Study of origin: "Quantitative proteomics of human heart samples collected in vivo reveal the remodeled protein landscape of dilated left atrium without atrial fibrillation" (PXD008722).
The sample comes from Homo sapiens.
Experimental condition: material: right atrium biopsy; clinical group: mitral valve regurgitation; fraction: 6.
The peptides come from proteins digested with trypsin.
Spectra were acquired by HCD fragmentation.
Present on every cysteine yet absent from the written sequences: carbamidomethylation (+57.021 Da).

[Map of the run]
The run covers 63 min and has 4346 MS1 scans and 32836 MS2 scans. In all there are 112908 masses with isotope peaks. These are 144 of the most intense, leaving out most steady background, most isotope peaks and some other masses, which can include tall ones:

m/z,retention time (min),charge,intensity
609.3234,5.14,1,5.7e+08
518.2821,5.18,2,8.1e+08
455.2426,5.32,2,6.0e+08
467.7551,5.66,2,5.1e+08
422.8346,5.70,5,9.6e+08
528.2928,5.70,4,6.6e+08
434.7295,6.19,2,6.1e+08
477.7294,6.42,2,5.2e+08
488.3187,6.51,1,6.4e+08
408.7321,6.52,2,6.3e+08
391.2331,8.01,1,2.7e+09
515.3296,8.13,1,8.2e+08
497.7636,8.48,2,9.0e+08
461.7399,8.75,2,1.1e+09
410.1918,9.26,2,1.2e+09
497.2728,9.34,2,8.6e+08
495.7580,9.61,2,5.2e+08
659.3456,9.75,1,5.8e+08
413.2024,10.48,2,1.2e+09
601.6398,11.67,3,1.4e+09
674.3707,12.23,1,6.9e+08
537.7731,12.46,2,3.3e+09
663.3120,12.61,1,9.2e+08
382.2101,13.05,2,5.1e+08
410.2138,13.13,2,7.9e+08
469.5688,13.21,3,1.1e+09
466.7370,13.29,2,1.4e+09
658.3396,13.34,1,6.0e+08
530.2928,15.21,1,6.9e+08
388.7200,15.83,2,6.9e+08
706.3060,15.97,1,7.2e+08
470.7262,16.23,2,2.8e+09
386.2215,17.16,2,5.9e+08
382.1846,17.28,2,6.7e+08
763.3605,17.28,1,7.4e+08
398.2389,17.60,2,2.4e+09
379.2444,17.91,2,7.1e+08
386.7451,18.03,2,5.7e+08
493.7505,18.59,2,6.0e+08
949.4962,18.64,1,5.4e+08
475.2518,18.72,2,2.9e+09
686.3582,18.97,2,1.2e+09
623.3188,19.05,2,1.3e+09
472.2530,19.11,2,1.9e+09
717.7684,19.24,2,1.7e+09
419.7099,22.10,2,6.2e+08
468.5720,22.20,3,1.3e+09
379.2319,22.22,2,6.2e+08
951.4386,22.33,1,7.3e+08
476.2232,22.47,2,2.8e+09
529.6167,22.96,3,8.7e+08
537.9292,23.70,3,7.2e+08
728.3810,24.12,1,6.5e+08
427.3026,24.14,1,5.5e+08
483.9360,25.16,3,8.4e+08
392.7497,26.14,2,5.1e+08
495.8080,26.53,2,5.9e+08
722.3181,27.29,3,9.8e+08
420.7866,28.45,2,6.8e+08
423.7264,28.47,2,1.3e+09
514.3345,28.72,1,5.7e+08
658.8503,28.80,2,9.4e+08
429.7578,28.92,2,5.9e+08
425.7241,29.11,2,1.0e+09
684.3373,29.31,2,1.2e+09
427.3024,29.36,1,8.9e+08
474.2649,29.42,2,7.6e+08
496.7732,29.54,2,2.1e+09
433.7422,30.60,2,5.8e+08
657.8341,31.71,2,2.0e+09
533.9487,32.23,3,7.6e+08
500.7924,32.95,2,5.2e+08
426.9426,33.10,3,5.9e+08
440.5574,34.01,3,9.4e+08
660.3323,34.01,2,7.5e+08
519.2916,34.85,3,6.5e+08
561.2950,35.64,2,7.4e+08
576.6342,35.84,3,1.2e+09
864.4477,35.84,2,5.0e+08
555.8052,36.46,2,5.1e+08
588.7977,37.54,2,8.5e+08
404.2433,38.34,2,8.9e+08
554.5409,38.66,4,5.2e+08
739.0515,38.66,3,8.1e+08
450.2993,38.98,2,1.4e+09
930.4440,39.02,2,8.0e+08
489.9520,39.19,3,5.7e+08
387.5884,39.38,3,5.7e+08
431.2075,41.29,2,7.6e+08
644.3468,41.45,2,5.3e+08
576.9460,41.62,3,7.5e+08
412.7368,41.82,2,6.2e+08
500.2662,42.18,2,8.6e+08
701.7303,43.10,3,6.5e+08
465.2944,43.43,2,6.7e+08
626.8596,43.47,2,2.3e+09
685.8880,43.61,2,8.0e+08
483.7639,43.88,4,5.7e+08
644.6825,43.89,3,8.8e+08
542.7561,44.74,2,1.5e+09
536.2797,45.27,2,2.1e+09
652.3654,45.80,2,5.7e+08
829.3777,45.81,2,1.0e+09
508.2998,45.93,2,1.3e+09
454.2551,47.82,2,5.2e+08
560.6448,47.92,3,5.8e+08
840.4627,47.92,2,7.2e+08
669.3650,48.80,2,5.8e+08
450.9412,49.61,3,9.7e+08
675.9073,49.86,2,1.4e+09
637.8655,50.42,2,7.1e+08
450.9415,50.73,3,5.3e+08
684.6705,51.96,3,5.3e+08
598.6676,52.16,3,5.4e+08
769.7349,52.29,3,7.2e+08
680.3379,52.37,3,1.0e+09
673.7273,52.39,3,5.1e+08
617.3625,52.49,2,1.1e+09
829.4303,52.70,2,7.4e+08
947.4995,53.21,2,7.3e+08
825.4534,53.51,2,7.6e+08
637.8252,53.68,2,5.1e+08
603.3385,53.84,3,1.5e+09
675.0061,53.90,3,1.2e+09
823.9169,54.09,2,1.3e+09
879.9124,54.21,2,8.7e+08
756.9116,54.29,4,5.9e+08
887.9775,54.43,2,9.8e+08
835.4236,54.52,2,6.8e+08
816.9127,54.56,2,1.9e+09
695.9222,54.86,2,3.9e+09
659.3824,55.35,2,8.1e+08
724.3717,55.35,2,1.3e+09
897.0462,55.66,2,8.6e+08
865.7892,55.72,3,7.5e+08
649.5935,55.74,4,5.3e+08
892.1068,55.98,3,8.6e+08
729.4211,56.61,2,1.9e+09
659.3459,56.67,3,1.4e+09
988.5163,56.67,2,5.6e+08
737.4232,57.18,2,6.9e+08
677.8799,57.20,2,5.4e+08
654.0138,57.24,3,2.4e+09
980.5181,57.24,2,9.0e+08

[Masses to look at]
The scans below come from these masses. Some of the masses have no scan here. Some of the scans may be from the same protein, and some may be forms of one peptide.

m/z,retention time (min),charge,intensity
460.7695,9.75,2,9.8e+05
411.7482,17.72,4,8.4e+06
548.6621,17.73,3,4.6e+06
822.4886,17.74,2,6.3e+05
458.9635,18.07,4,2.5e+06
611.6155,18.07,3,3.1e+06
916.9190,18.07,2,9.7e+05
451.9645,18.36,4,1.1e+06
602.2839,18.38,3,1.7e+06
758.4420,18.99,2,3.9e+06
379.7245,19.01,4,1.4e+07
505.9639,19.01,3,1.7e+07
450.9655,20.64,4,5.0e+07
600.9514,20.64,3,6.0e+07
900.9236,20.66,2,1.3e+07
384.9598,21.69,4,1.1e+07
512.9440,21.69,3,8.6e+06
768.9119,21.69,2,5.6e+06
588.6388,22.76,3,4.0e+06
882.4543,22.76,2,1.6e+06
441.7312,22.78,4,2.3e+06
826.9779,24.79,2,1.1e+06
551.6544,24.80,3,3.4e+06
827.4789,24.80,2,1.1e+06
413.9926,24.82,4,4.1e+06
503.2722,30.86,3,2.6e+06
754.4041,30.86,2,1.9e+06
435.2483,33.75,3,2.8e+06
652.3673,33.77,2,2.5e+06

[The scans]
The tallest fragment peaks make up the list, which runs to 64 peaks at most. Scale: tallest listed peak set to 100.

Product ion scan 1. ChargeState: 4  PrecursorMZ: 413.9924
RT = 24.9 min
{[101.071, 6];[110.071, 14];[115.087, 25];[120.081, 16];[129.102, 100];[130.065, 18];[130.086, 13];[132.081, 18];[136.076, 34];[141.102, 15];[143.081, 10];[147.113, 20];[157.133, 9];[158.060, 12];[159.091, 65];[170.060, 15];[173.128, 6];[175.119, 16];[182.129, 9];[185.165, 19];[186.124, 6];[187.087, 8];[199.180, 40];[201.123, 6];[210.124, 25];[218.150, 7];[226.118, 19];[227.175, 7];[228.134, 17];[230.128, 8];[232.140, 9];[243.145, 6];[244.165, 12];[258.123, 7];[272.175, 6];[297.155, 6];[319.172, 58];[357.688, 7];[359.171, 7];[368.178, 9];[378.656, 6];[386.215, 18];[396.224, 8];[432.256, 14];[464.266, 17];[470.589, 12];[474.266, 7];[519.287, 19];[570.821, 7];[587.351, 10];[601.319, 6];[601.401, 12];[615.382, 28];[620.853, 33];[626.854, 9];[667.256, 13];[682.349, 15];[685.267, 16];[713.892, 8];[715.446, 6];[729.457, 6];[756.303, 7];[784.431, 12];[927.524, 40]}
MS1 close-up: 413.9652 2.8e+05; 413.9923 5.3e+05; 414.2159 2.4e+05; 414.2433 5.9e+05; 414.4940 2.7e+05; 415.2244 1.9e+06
Ion assignments: 147.113 = y1 +K, 218.150 = y2 +A, 474.266 = y4 +QQ, 587.351 = y5 +L, 715.446 = y6 +K, 927.524 = y8 +PD, 464.266 = y8++, 620.853 = y11++ +ANK, 713.892 = y12++ +W, 227.175 = b2 +LL, 129.102 = y1-H2O, 130.086 = y1-NH3, 201.123 = y2-NH3, 199.180 = a2, 101.071 = Imm-Q, 159.091 = Imm-W
Candidates, best first:
1. LLWANKPDKLQQAK: confident, 99%
Source protein: Sorting nexin-1 (SNX1, Q13596)

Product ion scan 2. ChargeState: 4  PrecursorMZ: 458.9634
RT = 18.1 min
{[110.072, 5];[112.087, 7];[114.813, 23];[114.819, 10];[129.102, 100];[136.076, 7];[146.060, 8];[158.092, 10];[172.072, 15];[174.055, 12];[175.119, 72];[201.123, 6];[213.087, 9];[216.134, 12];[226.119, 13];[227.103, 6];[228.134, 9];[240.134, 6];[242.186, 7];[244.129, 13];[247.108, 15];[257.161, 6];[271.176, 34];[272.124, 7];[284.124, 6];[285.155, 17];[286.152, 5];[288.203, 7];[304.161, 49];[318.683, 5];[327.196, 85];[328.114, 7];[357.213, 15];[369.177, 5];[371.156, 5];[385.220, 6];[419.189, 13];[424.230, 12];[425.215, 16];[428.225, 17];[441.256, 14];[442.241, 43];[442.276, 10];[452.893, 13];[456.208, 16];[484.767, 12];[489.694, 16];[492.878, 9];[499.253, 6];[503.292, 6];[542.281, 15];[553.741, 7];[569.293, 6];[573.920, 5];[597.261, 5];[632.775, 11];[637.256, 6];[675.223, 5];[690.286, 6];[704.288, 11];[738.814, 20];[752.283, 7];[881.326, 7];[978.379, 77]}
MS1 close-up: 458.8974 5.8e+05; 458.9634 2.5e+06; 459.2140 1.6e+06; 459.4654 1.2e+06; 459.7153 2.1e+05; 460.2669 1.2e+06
Ion assignments: 175.119 = y1 +R, 304.161 = y2 +E, 419.189 = y3 +D, 637.256 = y4 +W(+31.99), 752.283 = y5 +D, 881.326 = y6 +E, 978.379 = y7 +P, 489.694 = y7++, 553.741 = y8++ +K, 597.261 = y9++ +S, 632.775 = y10++ +A, 690.286 = y11++ +D, 738.814 = y12++ +P, 492.878 = y12+++, 573.920 = y14+++ +KD, 242.186 = b2 +IK, 357.213 = b3 +D, 569.293 = b5 +PD, 158.092 = y1-NH3, 286.152 = y2-H2O, 284.124 = internal-PDA, 328.114 = internal-DPD, 371.156 = internal-PDAS, 456.208 = internal-KDPD, 499.253 = internal-PDASK, 675.223 = internal-PEDW(+31.99)D, 112.087 = Imm-R-NH3
Candidates, best first:
1. IKDPDASKPEDW(+31.99)DER: probable, 90%
Source protein: Calreticulin (CALR, P27797)

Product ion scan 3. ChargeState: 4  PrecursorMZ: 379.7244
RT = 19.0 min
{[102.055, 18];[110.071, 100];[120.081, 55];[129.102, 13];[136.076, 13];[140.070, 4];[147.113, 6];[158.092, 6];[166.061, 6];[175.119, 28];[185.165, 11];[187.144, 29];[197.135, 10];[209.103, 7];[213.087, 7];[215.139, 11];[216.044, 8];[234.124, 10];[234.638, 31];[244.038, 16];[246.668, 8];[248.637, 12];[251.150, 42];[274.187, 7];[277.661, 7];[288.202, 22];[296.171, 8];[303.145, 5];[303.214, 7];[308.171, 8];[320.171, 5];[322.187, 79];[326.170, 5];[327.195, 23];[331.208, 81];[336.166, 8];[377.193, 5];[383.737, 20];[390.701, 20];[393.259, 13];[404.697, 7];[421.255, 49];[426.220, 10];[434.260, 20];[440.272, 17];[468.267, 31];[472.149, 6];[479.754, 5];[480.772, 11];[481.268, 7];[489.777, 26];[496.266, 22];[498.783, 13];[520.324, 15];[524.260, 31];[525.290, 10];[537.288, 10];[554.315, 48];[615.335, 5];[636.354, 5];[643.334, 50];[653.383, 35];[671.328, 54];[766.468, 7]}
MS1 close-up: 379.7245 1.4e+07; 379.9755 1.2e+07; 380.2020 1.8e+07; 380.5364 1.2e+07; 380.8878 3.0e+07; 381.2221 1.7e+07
Ion assignments: 147.113 = y1 +K, 303.214 = y2 +R, 440.272 = y3 +H, 554.315 = y4 +N, 277.661 = y4++, 653.383 = y5 +V, 327.195 = y5++, 766.468 = y6 +L, 383.737 = y6++, 434.260 = y7++ +T, 498.783 = y8++ +E, 468.267 = y12+++, 251.150 = b2 +LH, 322.187 = b3 +A, 421.255 = b4 +V, 520.324 = b5 +V, 129.102 = y1-H2O, 537.288 = y4-NH3, 636.354 = y5-NH3, 489.777 = y8-H2O++, 393.259 = a4, 187.144 = internal-TL-CO, 209.103 = internal-HA, 215.139 = internal-TL, 308.171 = internal-HAV, 102.055 = Imm-E, 110.071 = Imm-H
Candidates, best first:
1. LHAVVETLVNHRK: confident, 99%
Source protein: Sorting nexin-1 (SNX1, Q13596)

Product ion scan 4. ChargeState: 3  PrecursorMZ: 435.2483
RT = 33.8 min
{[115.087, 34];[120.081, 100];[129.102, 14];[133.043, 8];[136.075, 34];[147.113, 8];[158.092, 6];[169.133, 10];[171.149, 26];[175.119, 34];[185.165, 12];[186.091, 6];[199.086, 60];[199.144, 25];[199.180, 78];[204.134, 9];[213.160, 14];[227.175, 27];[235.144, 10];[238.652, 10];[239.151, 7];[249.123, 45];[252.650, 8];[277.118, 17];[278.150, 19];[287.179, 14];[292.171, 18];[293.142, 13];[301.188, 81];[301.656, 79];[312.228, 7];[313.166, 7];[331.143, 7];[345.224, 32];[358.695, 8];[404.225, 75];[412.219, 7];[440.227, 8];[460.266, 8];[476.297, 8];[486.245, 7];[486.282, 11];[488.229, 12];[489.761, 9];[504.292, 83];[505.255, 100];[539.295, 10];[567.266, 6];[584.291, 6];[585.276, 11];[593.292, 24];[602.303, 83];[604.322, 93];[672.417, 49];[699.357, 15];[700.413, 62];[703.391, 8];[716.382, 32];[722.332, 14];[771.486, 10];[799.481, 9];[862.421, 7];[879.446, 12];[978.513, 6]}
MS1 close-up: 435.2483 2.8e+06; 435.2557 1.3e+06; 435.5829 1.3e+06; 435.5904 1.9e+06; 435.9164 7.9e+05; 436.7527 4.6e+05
Ion assignments: 175.119 = y1 +R, 345.224 = y3 +GL, 505.255 = y4 +C, 604.322 = y5 +V, 703.391 = y6 +V, 504.292 = b4, 252.650 = b4++, 700.413 = b6 +PV, 799.481 = b7 +V, 158.092 = y1-NH3, 488.229 = y4-NH3, 239.151 = b2-NH3, 120.081 = b2-NH3++, 486.282 = b4-H2O, 292.171 = b5-H2O++, 476.297 = a4, 672.417 = a6, 771.486 = a7, 331.143 = internal-CGL, 133.043 = Imm-C(cam)
Candidates, best first:
1. VRFTPVVCGLR: confident, 99%
Source protein: Isoform 2 of Latent-transforming growth factor beta-binding protein 4 (LTBP4, Q8N2S1-2)

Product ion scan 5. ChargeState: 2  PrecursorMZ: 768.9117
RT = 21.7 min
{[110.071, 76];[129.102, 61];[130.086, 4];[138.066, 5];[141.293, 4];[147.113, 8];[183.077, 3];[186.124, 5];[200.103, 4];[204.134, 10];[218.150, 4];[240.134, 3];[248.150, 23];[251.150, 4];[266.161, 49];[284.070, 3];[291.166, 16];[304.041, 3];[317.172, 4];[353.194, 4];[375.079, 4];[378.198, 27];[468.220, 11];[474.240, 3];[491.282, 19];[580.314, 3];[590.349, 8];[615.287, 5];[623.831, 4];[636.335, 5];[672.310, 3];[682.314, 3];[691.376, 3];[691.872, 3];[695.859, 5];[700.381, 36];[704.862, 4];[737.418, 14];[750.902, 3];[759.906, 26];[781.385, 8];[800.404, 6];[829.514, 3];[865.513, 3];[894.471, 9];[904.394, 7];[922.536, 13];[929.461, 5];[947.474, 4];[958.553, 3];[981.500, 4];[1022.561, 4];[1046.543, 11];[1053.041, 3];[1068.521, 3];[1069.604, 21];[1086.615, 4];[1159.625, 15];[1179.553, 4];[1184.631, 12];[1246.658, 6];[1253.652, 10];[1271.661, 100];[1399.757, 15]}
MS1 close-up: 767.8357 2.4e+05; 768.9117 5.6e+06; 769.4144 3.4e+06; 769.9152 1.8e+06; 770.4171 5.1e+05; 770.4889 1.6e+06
Ion assignments: 147.113 = y1 +K, 204.134 = y2 +G, 291.166 = y3 +S, 378.198 = y4 +S, 491.282 = y5 +L, 590.349 = y6 +V, 737.418 = y7 +F, 865.513 = y8 +K, 922.536 = y9 +G, 1069.604 = y10 +F, 1184.631 = y11 +D, 1271.661 = y12 +S, 636.335 = y12++, 1399.757 = y13 +K, 700.381 = y13++, 266.161 = b2 +HK, 353.194 = b3 +S, 468.220 = b4 +D, 615.287 = b5 +F, 672.310 = b6 +G, 800.404 = b7 +K, 947.474 = b8 +F, 474.240 = b8++, 1046.543 = b9 +V, 1159.625 = b10 +L, 580.314 = b10++, 1246.658 = b11 +S, 623.831 = b11++, 695.859 = b13++ +SG, 129.102 = y1-H2O, 130.086 = y1-NH3, 186.124 = y2-H2O, 1253.652 = y12-H2O, 691.376 = y13-H2O++, 691.872 = y13-NH3++, 248.150 = b2-H2O, 929.461 = b8-H2O, 759.906 = parent-H2O++, 110.071 = Imm-H
Candidates, best first:
1. HKSDFGKFVLSSGK: confident, 99%
Source protein: Calreticulin (CALR, P27797)

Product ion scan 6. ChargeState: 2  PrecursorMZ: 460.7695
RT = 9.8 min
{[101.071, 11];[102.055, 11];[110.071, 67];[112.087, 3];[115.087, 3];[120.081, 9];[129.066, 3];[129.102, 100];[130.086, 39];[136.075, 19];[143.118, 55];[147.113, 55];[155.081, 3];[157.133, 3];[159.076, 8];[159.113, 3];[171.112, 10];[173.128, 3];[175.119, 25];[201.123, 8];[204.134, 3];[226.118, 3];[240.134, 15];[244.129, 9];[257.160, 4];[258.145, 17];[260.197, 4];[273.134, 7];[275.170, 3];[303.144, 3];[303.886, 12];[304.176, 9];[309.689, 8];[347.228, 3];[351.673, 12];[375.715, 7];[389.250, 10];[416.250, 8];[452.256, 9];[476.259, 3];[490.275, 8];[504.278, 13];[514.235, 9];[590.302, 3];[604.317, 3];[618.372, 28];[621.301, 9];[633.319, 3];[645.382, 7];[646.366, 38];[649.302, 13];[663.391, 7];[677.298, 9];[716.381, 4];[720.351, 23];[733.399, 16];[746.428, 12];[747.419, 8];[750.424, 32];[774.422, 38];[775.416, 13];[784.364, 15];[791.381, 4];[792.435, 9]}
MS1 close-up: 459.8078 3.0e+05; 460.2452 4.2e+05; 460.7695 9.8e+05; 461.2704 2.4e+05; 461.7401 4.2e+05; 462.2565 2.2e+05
Ion assignments: 147.113 = y1 +K, 275.170 = y2 +Q, 750.424 = y6, 375.715 = y6++, 171.112 = b2 +GI, 490.275 = b4 +YR, 646.366 = b6 +GV, 774.422 = b7 +Q, 129.102 = y1-H2O, 130.086 = y1-NH3, 257.160 = y2-H2O, 258.145 = y2-NH3, 733.399 = y6-NH3, 143.118 = a2, 618.372 = a6, 746.428 = a7, 452.256 = parent-NH3++, 476.259 = internal-YRGV, 101.071 = Imm-Q, 112.087 = Imm-R-NH3, 136.075 = Imm-Y
Candidates, best first:
1. GIYRGVQK: probable, 90%
Source protein: Deoxyribonuclease TATDN1 (TATDN1, Q6P1N9)

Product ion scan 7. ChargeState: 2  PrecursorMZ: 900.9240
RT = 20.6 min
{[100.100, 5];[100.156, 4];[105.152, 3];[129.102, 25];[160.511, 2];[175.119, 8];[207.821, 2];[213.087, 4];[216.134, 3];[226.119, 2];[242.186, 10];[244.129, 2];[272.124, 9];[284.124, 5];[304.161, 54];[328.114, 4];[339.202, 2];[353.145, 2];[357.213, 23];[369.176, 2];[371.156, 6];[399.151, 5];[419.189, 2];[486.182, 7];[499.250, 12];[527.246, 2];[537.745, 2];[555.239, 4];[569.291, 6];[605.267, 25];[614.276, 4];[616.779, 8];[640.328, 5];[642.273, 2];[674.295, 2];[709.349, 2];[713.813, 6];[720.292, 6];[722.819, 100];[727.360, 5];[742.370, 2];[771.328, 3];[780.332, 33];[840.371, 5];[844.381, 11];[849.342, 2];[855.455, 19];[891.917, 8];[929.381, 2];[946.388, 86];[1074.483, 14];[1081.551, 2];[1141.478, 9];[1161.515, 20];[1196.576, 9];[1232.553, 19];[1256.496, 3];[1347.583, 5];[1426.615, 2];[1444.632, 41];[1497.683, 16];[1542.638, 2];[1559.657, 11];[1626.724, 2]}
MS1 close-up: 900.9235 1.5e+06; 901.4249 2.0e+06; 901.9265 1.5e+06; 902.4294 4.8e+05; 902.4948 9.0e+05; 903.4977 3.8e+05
Relative to scan 2, the neutral mass is about 31.99 Da lighter. Shared peaks include that scan's b2, b3, b5, y1, y2 and y3. Moved by the same mass, divided by the ion's charge: that scan's y4 to 605.267, y5 to 720.292, y6 to 849.342, y7 to 946.388, y8++ to 537.745.
Ion assignments: 175.119 = y1 +R, 304.161 = y2 +E, 419.189 = y3 +D, 605.267 = y4 +W, 720.292 = y5 +D, 849.342 = y6 +E, 946.388 = y7 +P, 1074.483 = y8 +K, 537.745 = y8++, 1161.515 = y9 +S, 1232.553 = y10 +A, 616.779 = y10++, 1347.583 = y11 +D, 674.295 = y11++, 1444.632 = y12 +P, 722.819 = y12++, 1559.657 = y13 +D, 780.332 = y13++, 844.381 = y14++ +K, 242.186 = b2 +IK, 357.213 = b3 +D, 569.291 = b5 +PD, 640.328 = b6 +A, 727.360 = b7 +S, 855.455 = b8 +K, 1081.551 = b10 +PE, 1196.576 = b11 +D, 1497.683 = b13 +WD, 1626.724 = b14 +E, 1426.615 = y12-H2O, 713.813 = y12-H2O++, 1542.638 = y13-NH3, 771.328 = y13-H2O++, 339.202 = b3-H2O, 709.349 = b7-H2O, 891.917 = parent-H2O++, 213.087 = internal-DP, 216.134 = internal-SK, 244.129 = internal-KD, 284.124 = internal-PDA, 328.114 = internal-DPD, 371.156 = internal-PDAS, 399.151 = internal-DPDA, 499.250 = internal-PDASK
Candidates, best first:
1. IKDPDASKPEDWDER: confident, 99%
Source protein: Calreticulin (CALR, P27797)

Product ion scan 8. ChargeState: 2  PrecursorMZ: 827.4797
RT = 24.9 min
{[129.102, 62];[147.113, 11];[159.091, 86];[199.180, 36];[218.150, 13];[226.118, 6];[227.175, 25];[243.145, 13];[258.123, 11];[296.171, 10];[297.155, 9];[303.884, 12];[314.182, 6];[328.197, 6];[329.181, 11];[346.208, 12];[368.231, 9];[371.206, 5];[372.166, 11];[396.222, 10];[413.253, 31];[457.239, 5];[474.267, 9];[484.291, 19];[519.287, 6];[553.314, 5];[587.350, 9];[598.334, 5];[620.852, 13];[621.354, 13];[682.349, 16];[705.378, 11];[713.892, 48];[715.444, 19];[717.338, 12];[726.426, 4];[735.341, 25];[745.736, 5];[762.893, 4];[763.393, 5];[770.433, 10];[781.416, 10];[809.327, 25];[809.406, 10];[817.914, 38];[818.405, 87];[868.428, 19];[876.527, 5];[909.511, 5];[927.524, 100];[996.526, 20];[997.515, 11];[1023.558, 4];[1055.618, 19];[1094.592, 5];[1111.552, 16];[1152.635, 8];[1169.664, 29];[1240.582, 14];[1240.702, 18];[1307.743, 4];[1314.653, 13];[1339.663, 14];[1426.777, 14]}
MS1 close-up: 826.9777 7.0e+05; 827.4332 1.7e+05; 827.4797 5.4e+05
Ion assignments: 147.113 = y1 +K, 218.150 = y2 +A, 346.208 = y3 +Q, 474.267 = y4 +Q, 587.350 = y5 +L, 715.444 = y6 +K, 927.524 = y8 +PD, 1055.618 = y9 +K, 1169.664 = y10 +N, 1240.702 = y11 +A, 620.852 = y11++, 1426.777 = y12 +W, 713.892 = y12++, 770.433 = y13++ +L, 227.175 = b2 +LL, 413.253 = b3 +W, 484.291 = b4 +A, 598.334 = b5 +N, 726.426 = b6 +K, 1307.743 = b11, 129.102 = y1-H2O, 328.197 = y3-H2O, 329.181 = y3-NH3, 457.239 = y4-NH3, 909.511 = y8-H2O, 1152.635 = y10-NH3, 705.378 = y12-NH3++, 199.180 = a2, 243.145 = internal-NK, 258.123 = internal-WA, 314.182 = internal-ANK, 371.206 = internal-LWA, 372.166 = internal-WAN, 159.091 = Imm-W, 621.354 = y11++ 13C
Candidates, best first:
1. LLWANKPDKLQQAK isolated at M+1: confident, 99%
Source protein: Sorting nexin-1 (SNX1, Q13596)

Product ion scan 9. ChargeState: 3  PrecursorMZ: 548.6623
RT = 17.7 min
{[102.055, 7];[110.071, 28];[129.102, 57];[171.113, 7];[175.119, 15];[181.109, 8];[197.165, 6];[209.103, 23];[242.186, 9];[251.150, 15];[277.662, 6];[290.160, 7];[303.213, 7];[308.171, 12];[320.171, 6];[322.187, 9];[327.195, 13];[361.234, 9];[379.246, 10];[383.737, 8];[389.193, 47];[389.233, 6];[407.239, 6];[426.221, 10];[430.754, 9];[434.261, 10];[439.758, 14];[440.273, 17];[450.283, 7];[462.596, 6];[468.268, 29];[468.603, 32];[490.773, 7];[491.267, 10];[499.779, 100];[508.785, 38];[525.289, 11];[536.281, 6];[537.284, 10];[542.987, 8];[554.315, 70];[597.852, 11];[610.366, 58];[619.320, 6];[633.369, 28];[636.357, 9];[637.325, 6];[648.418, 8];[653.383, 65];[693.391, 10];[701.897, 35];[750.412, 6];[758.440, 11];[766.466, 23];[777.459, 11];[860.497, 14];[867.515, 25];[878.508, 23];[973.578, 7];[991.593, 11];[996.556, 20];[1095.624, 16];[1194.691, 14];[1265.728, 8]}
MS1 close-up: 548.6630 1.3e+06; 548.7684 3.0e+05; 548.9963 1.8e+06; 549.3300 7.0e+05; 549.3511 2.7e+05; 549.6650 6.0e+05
Against scan 3, this peptide measures about 128.10 Da heavier. Recurring here: scan 3's y4, y4++, y5, y5++, y6, y6++, y7++ and y12+++. Moved by the same mass: that scan's b2 to 379.246 (b3 here), b3 to 450.283 (b4 here), b5 to 648.418 (b6 here).
Ion assignments: 303.213 = y2 +RK, 440.273 = y3 +H, 554.315 = y4 +N, 277.662 = y4++, 653.383 = y5 +V, 327.195 = y5++, 766.466 = y6 +L, 383.737 = y6++, 867.515 = y7 +T, 434.261 = y7++, 996.556 = y8 +E, 1095.624 = y9 +V, 1194.691 = y10 +V, 597.852 = y10++, 1265.728 = y11 +A, 633.369 = y11++, 701.897 = y12++ +H, 468.268 = y12+++, 758.440 = y13++ +L, 242.186 = b2 +KL, 379.246 = b3 +H, 450.283 = b4 +A, 648.418 = b6 +VV, 777.459 = b7 +E, 389.233 = b7++, 878.508 = b8 +T, 439.758 = b8++, 991.593 = b9 +L, 129.102 = y1-H2O, 537.284 = y4-NH3, 636.357 = y5-NH3, 693.391 = y12-NH3++, 361.234 = b3-H2O, 860.497 = b8-H2O, 430.754 = b8-H2O++, 973.578 = b9-H2O, 542.987 = parent-NH3+++, 171.113 = internal-AV, 181.109 = internal-HA-CO, 209.103 = internal-HA, 251.150 = internal-LH, 308.171 = internal-HAV, 322.187 = internal-LHA, 407.239 = internal-HAVV, 102.055 = Imm-E, 110.071 = Imm-H, 468.603 = y12+++ 13C
Candidates, best first:
1. KLHAVVETLVNHRK: confident, 99%
Source protein: Sorting nexin-1 (SNX1, Q13596)

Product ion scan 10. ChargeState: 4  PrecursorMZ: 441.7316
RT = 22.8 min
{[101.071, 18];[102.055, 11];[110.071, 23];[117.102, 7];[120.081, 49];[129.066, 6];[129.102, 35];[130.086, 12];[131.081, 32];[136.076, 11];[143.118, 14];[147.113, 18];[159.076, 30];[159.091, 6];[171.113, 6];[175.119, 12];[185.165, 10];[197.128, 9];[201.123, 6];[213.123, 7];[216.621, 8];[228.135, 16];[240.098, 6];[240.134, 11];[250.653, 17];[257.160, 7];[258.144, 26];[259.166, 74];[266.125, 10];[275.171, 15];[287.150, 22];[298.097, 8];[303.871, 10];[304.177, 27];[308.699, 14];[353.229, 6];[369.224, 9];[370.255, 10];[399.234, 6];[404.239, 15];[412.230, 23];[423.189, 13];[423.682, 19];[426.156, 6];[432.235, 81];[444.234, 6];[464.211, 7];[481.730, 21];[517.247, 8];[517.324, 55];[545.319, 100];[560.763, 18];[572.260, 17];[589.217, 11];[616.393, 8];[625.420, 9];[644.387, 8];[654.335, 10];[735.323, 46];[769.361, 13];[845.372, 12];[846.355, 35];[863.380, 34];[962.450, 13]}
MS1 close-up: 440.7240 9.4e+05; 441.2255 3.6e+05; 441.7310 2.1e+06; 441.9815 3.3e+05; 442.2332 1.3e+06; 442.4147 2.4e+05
Ion assignments: 147.113 = y1 +K, 275.171 = y2 +Q, 412.230 = y3 +H, 572.260 = y4 +C, 735.323 = y5 +Y, 863.380 = y6 +Q, 962.450 = y7 +V, 481.730 = y7++, 517.247 = y8++ +A, 560.763 = y9++ +S, 304.177 = b2 +FR, 432.235 = b3 +Q, 216.621 = b3++, 545.319 = b4 +I, 644.387 = b5 +V, 129.102 = y1-H2O, 130.086 = y1-NH3, 257.160 = y2-H2O, 258.144 = y2-NH3, 846.355 = y6-NH3, 423.682 = y6-NH3++, 287.150 = b2-NH3, 404.239 = a3, 517.324 = a4, 616.393 = a5, 131.081 = internal-SA-CO, 143.118 = internal-AV-CO, 159.076 = internal-SA, 171.113 = internal-AV, 228.135 = internal-VQ, 266.125 = internal-HQ, 298.097 = internal-CH, 426.156 = internal-CHQ, 589.217 = internal-QYCH, 101.071 = Imm-Q, 110.071 = Imm-H, 120.081 = Imm-F, 136.076 = Imm-Y
Candidates, best first:
1. FRQIVSAVQYCHQK: confident, 99%
Source protein: Serine/threonine-protein kinase MARK1 (MARK1, Q9P0L2) (or a close relative)

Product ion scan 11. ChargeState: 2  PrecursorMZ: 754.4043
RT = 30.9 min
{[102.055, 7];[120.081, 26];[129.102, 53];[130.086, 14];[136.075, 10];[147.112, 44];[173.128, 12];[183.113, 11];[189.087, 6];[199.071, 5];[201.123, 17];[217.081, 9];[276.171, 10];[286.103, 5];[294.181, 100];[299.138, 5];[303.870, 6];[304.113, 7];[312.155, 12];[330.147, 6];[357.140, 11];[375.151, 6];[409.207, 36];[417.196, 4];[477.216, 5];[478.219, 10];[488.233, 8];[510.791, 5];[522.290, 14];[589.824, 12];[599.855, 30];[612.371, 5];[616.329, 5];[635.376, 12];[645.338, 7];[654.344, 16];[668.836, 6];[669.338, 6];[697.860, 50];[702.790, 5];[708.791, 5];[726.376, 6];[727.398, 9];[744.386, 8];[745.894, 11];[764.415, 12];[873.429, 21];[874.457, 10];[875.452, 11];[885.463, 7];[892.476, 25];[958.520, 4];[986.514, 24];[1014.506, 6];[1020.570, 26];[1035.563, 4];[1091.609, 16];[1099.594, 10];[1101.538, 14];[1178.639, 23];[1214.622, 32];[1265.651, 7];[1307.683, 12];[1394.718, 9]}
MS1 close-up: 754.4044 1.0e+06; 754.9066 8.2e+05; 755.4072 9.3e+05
Ion assignments: 147.112 = y1 +K, 294.181 = y2 +F, 409.207 = y3 +D, 522.290 = y4 +I, 635.376 = y5 +L, 764.415 = y6 +E, 892.476 = y7 +Q, 1020.570 = y8 +K, 510.791 = y8++, 1091.609 = y9 +A, 1178.639 = y10 +S, 589.824 = y10++, 1307.683 = y11 +E, 654.344 = y11++, 1394.718 = y12 +S, 697.860 = y12++, 201.123 = b2 +IS, 417.196 = b4 +ES, 488.233 = b5 +A, 616.329 = b6 +K, 744.386 = b7 +Q, 873.429 = b8 +E, 986.514 = b9 +L, 1099.594 = b10 +I, 1214.622 = b11 +D, 129.102 = y1-H2O, 130.086 = y1-NH3, 276.171 = y2-H2O, 874.457 = y7-H2O, 875.452 = y7-NH3, 645.338 = y11-H2O++, 183.113 = b2-H2O, 312.155 = b3-H2O, 726.376 = b7-H2O, 173.128 = a2, 958.520 = a9, 745.894 = parent-NH3++, 189.087 = internal-SE-CO, 199.071 = internal-SE-H2O, 217.081 = internal-SE, 286.103 = internal-SES-H2O, 304.113 = internal-SES, 375.151 = internal-SESA, 102.055 = Imm-E, 120.081 = Imm-F
Candidates, best first:
1. ISESAKQELIDFK: confident, 99%
Source protein: Sorting nexin-6 (SNX6, Q9UNH7)

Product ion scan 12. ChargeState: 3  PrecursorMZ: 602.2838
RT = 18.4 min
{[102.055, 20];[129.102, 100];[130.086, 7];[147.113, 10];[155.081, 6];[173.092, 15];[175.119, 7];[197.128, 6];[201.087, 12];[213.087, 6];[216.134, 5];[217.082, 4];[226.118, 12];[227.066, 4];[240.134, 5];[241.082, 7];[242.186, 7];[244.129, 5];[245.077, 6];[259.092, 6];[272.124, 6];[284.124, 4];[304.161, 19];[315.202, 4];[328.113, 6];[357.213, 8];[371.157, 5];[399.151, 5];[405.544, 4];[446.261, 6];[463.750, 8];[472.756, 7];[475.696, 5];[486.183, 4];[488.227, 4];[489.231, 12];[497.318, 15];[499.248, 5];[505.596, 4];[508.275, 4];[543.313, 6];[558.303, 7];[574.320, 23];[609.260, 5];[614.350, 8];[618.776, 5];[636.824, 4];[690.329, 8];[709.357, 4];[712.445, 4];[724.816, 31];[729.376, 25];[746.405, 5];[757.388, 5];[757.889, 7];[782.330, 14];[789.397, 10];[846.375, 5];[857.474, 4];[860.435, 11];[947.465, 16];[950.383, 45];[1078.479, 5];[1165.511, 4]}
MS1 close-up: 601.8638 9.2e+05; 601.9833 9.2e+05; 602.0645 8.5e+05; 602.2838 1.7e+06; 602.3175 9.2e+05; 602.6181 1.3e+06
Relative to scan 7, this peptide measures about 4.00 Da heavier. Shared peaks include that scan's b2, b3, y1 and y2. Moved by the same mass, divided by the ion's charge: scan 7's y4 to 609.260, y7 to 950.383, y8 to 1078.479, y9 to 1165.511, y10++ to 618.776.
Ion assignments: 175.119 = y1 +R, 304.161 = y2 +E, 609.260 = y4 +W(+3.99)D, 950.383 = y7 +PED, 475.696 = y7++, 1078.479 = y8 +K, 1165.511 = y9 +S, 618.776 = y10++ +A, 724.816 = y12++ +PD, 782.330 = y13++ +D, 846.375 = y14++ +K, 242.186 = b2 +IK, 357.213 = b3 +D, 709.357 = b7-H2O, 284.124 = internal-PDA, 328.113 = internal-DPD, 371.157 = internal-PDAS, 399.151 = internal-DPDA, 499.248 = internal-PDASK, 102.055 = Imm-E
Candidates, best first:
1. IKDPDASKPEDW(+3.99)DER: probable, 85%
2. anything else: unlikely, 15%
Source protein: Calreticulin (CALR, P27797)

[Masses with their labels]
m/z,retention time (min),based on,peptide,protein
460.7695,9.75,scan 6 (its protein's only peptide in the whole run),GIYRGVQK,TATDN1 (rests on one peptide)
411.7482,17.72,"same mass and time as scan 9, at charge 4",KLHAVVETLVNHRK,SNX1
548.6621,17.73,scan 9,KLHAVVETLVNHRK,SNX1
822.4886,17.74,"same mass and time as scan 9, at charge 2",KLHAVVETLVNHRK,SNX1
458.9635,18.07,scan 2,IKDPDASKPEDW(+31.99)DER,CALR
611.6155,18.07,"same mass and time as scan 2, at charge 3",IKDPDASKPEDW(+31.99)DER,CALR
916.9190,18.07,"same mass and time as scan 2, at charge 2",IKDPDASKPEDW(+31.99)DER,CALR
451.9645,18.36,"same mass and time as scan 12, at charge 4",IKDPDASKPEDW(+3.99)DER,CALR
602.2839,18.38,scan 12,IKDPDASKPEDW(+3.99)DER,CALR
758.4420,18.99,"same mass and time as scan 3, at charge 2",LHAVVETLVNHRK,SNX1
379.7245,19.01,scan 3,LHAVVETLVNHRK,SNX1
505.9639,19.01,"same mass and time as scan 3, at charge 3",LHAVVETLVNHRK,SNX1
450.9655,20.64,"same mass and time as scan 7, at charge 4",IKDPDASKPEDWDER,CALR
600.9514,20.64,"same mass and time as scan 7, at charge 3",IKDPDASKPEDWDER,CALR
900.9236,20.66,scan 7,IKDPDASKPEDWDER,CALR
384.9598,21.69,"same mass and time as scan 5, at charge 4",HKSDFGKFVLSSGK,CALR
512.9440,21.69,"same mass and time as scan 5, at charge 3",HKSDFGKFVLSSGK,CALR
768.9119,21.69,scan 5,HKSDFGKFVLSSGK,CALR
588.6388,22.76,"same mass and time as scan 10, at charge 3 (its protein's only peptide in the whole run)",FRQIVSAVQYCHQK,MARK1 (or a close relative) (rests on one peptide)
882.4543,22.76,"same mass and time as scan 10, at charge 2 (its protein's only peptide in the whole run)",FRQIVSAVQYCHQK,MARK1 (or a close relative) (rests on one peptide)
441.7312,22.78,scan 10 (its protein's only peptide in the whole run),FRQIVSAVQYCHQK,MARK1 (or a close relative) (rests on one peptide)
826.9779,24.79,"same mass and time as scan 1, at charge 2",LLWANKPDKLQQAK,SNX1
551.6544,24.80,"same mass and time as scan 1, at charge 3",LLWANKPDKLQQAK,SNX1
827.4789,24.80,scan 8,LLWANKPDKLQQAK isolated at M+1,SNX1
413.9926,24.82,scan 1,LLWANKPDKLQQAK,SNX1
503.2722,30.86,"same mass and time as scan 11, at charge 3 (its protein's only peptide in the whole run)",ISESAKQELIDFK,SNX6 (rests on one peptide)
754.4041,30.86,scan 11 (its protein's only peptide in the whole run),ISESAKQELIDFK,SNX6 (rests on one peptide)
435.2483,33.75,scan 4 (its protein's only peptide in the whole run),VRFTPVVCGLR,LTBP4 (rests on one peptide)
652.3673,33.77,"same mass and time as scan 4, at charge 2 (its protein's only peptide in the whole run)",VRFTPVVCGLR,LTBP4 (rests on one peptide)

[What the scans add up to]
- Scans 1, 3, 8 and 9: 3 peptides of Sorting nexin-1 (SNX1, Q13596). These scans cover residues 325-338 and 437-450 of its 522 residues.
- Scans 2, 5, 7 and 12: 2 peptides of Calreticulin (CALR, P27797). These scans cover residues 42-55 and 208-222 of its 417 residues.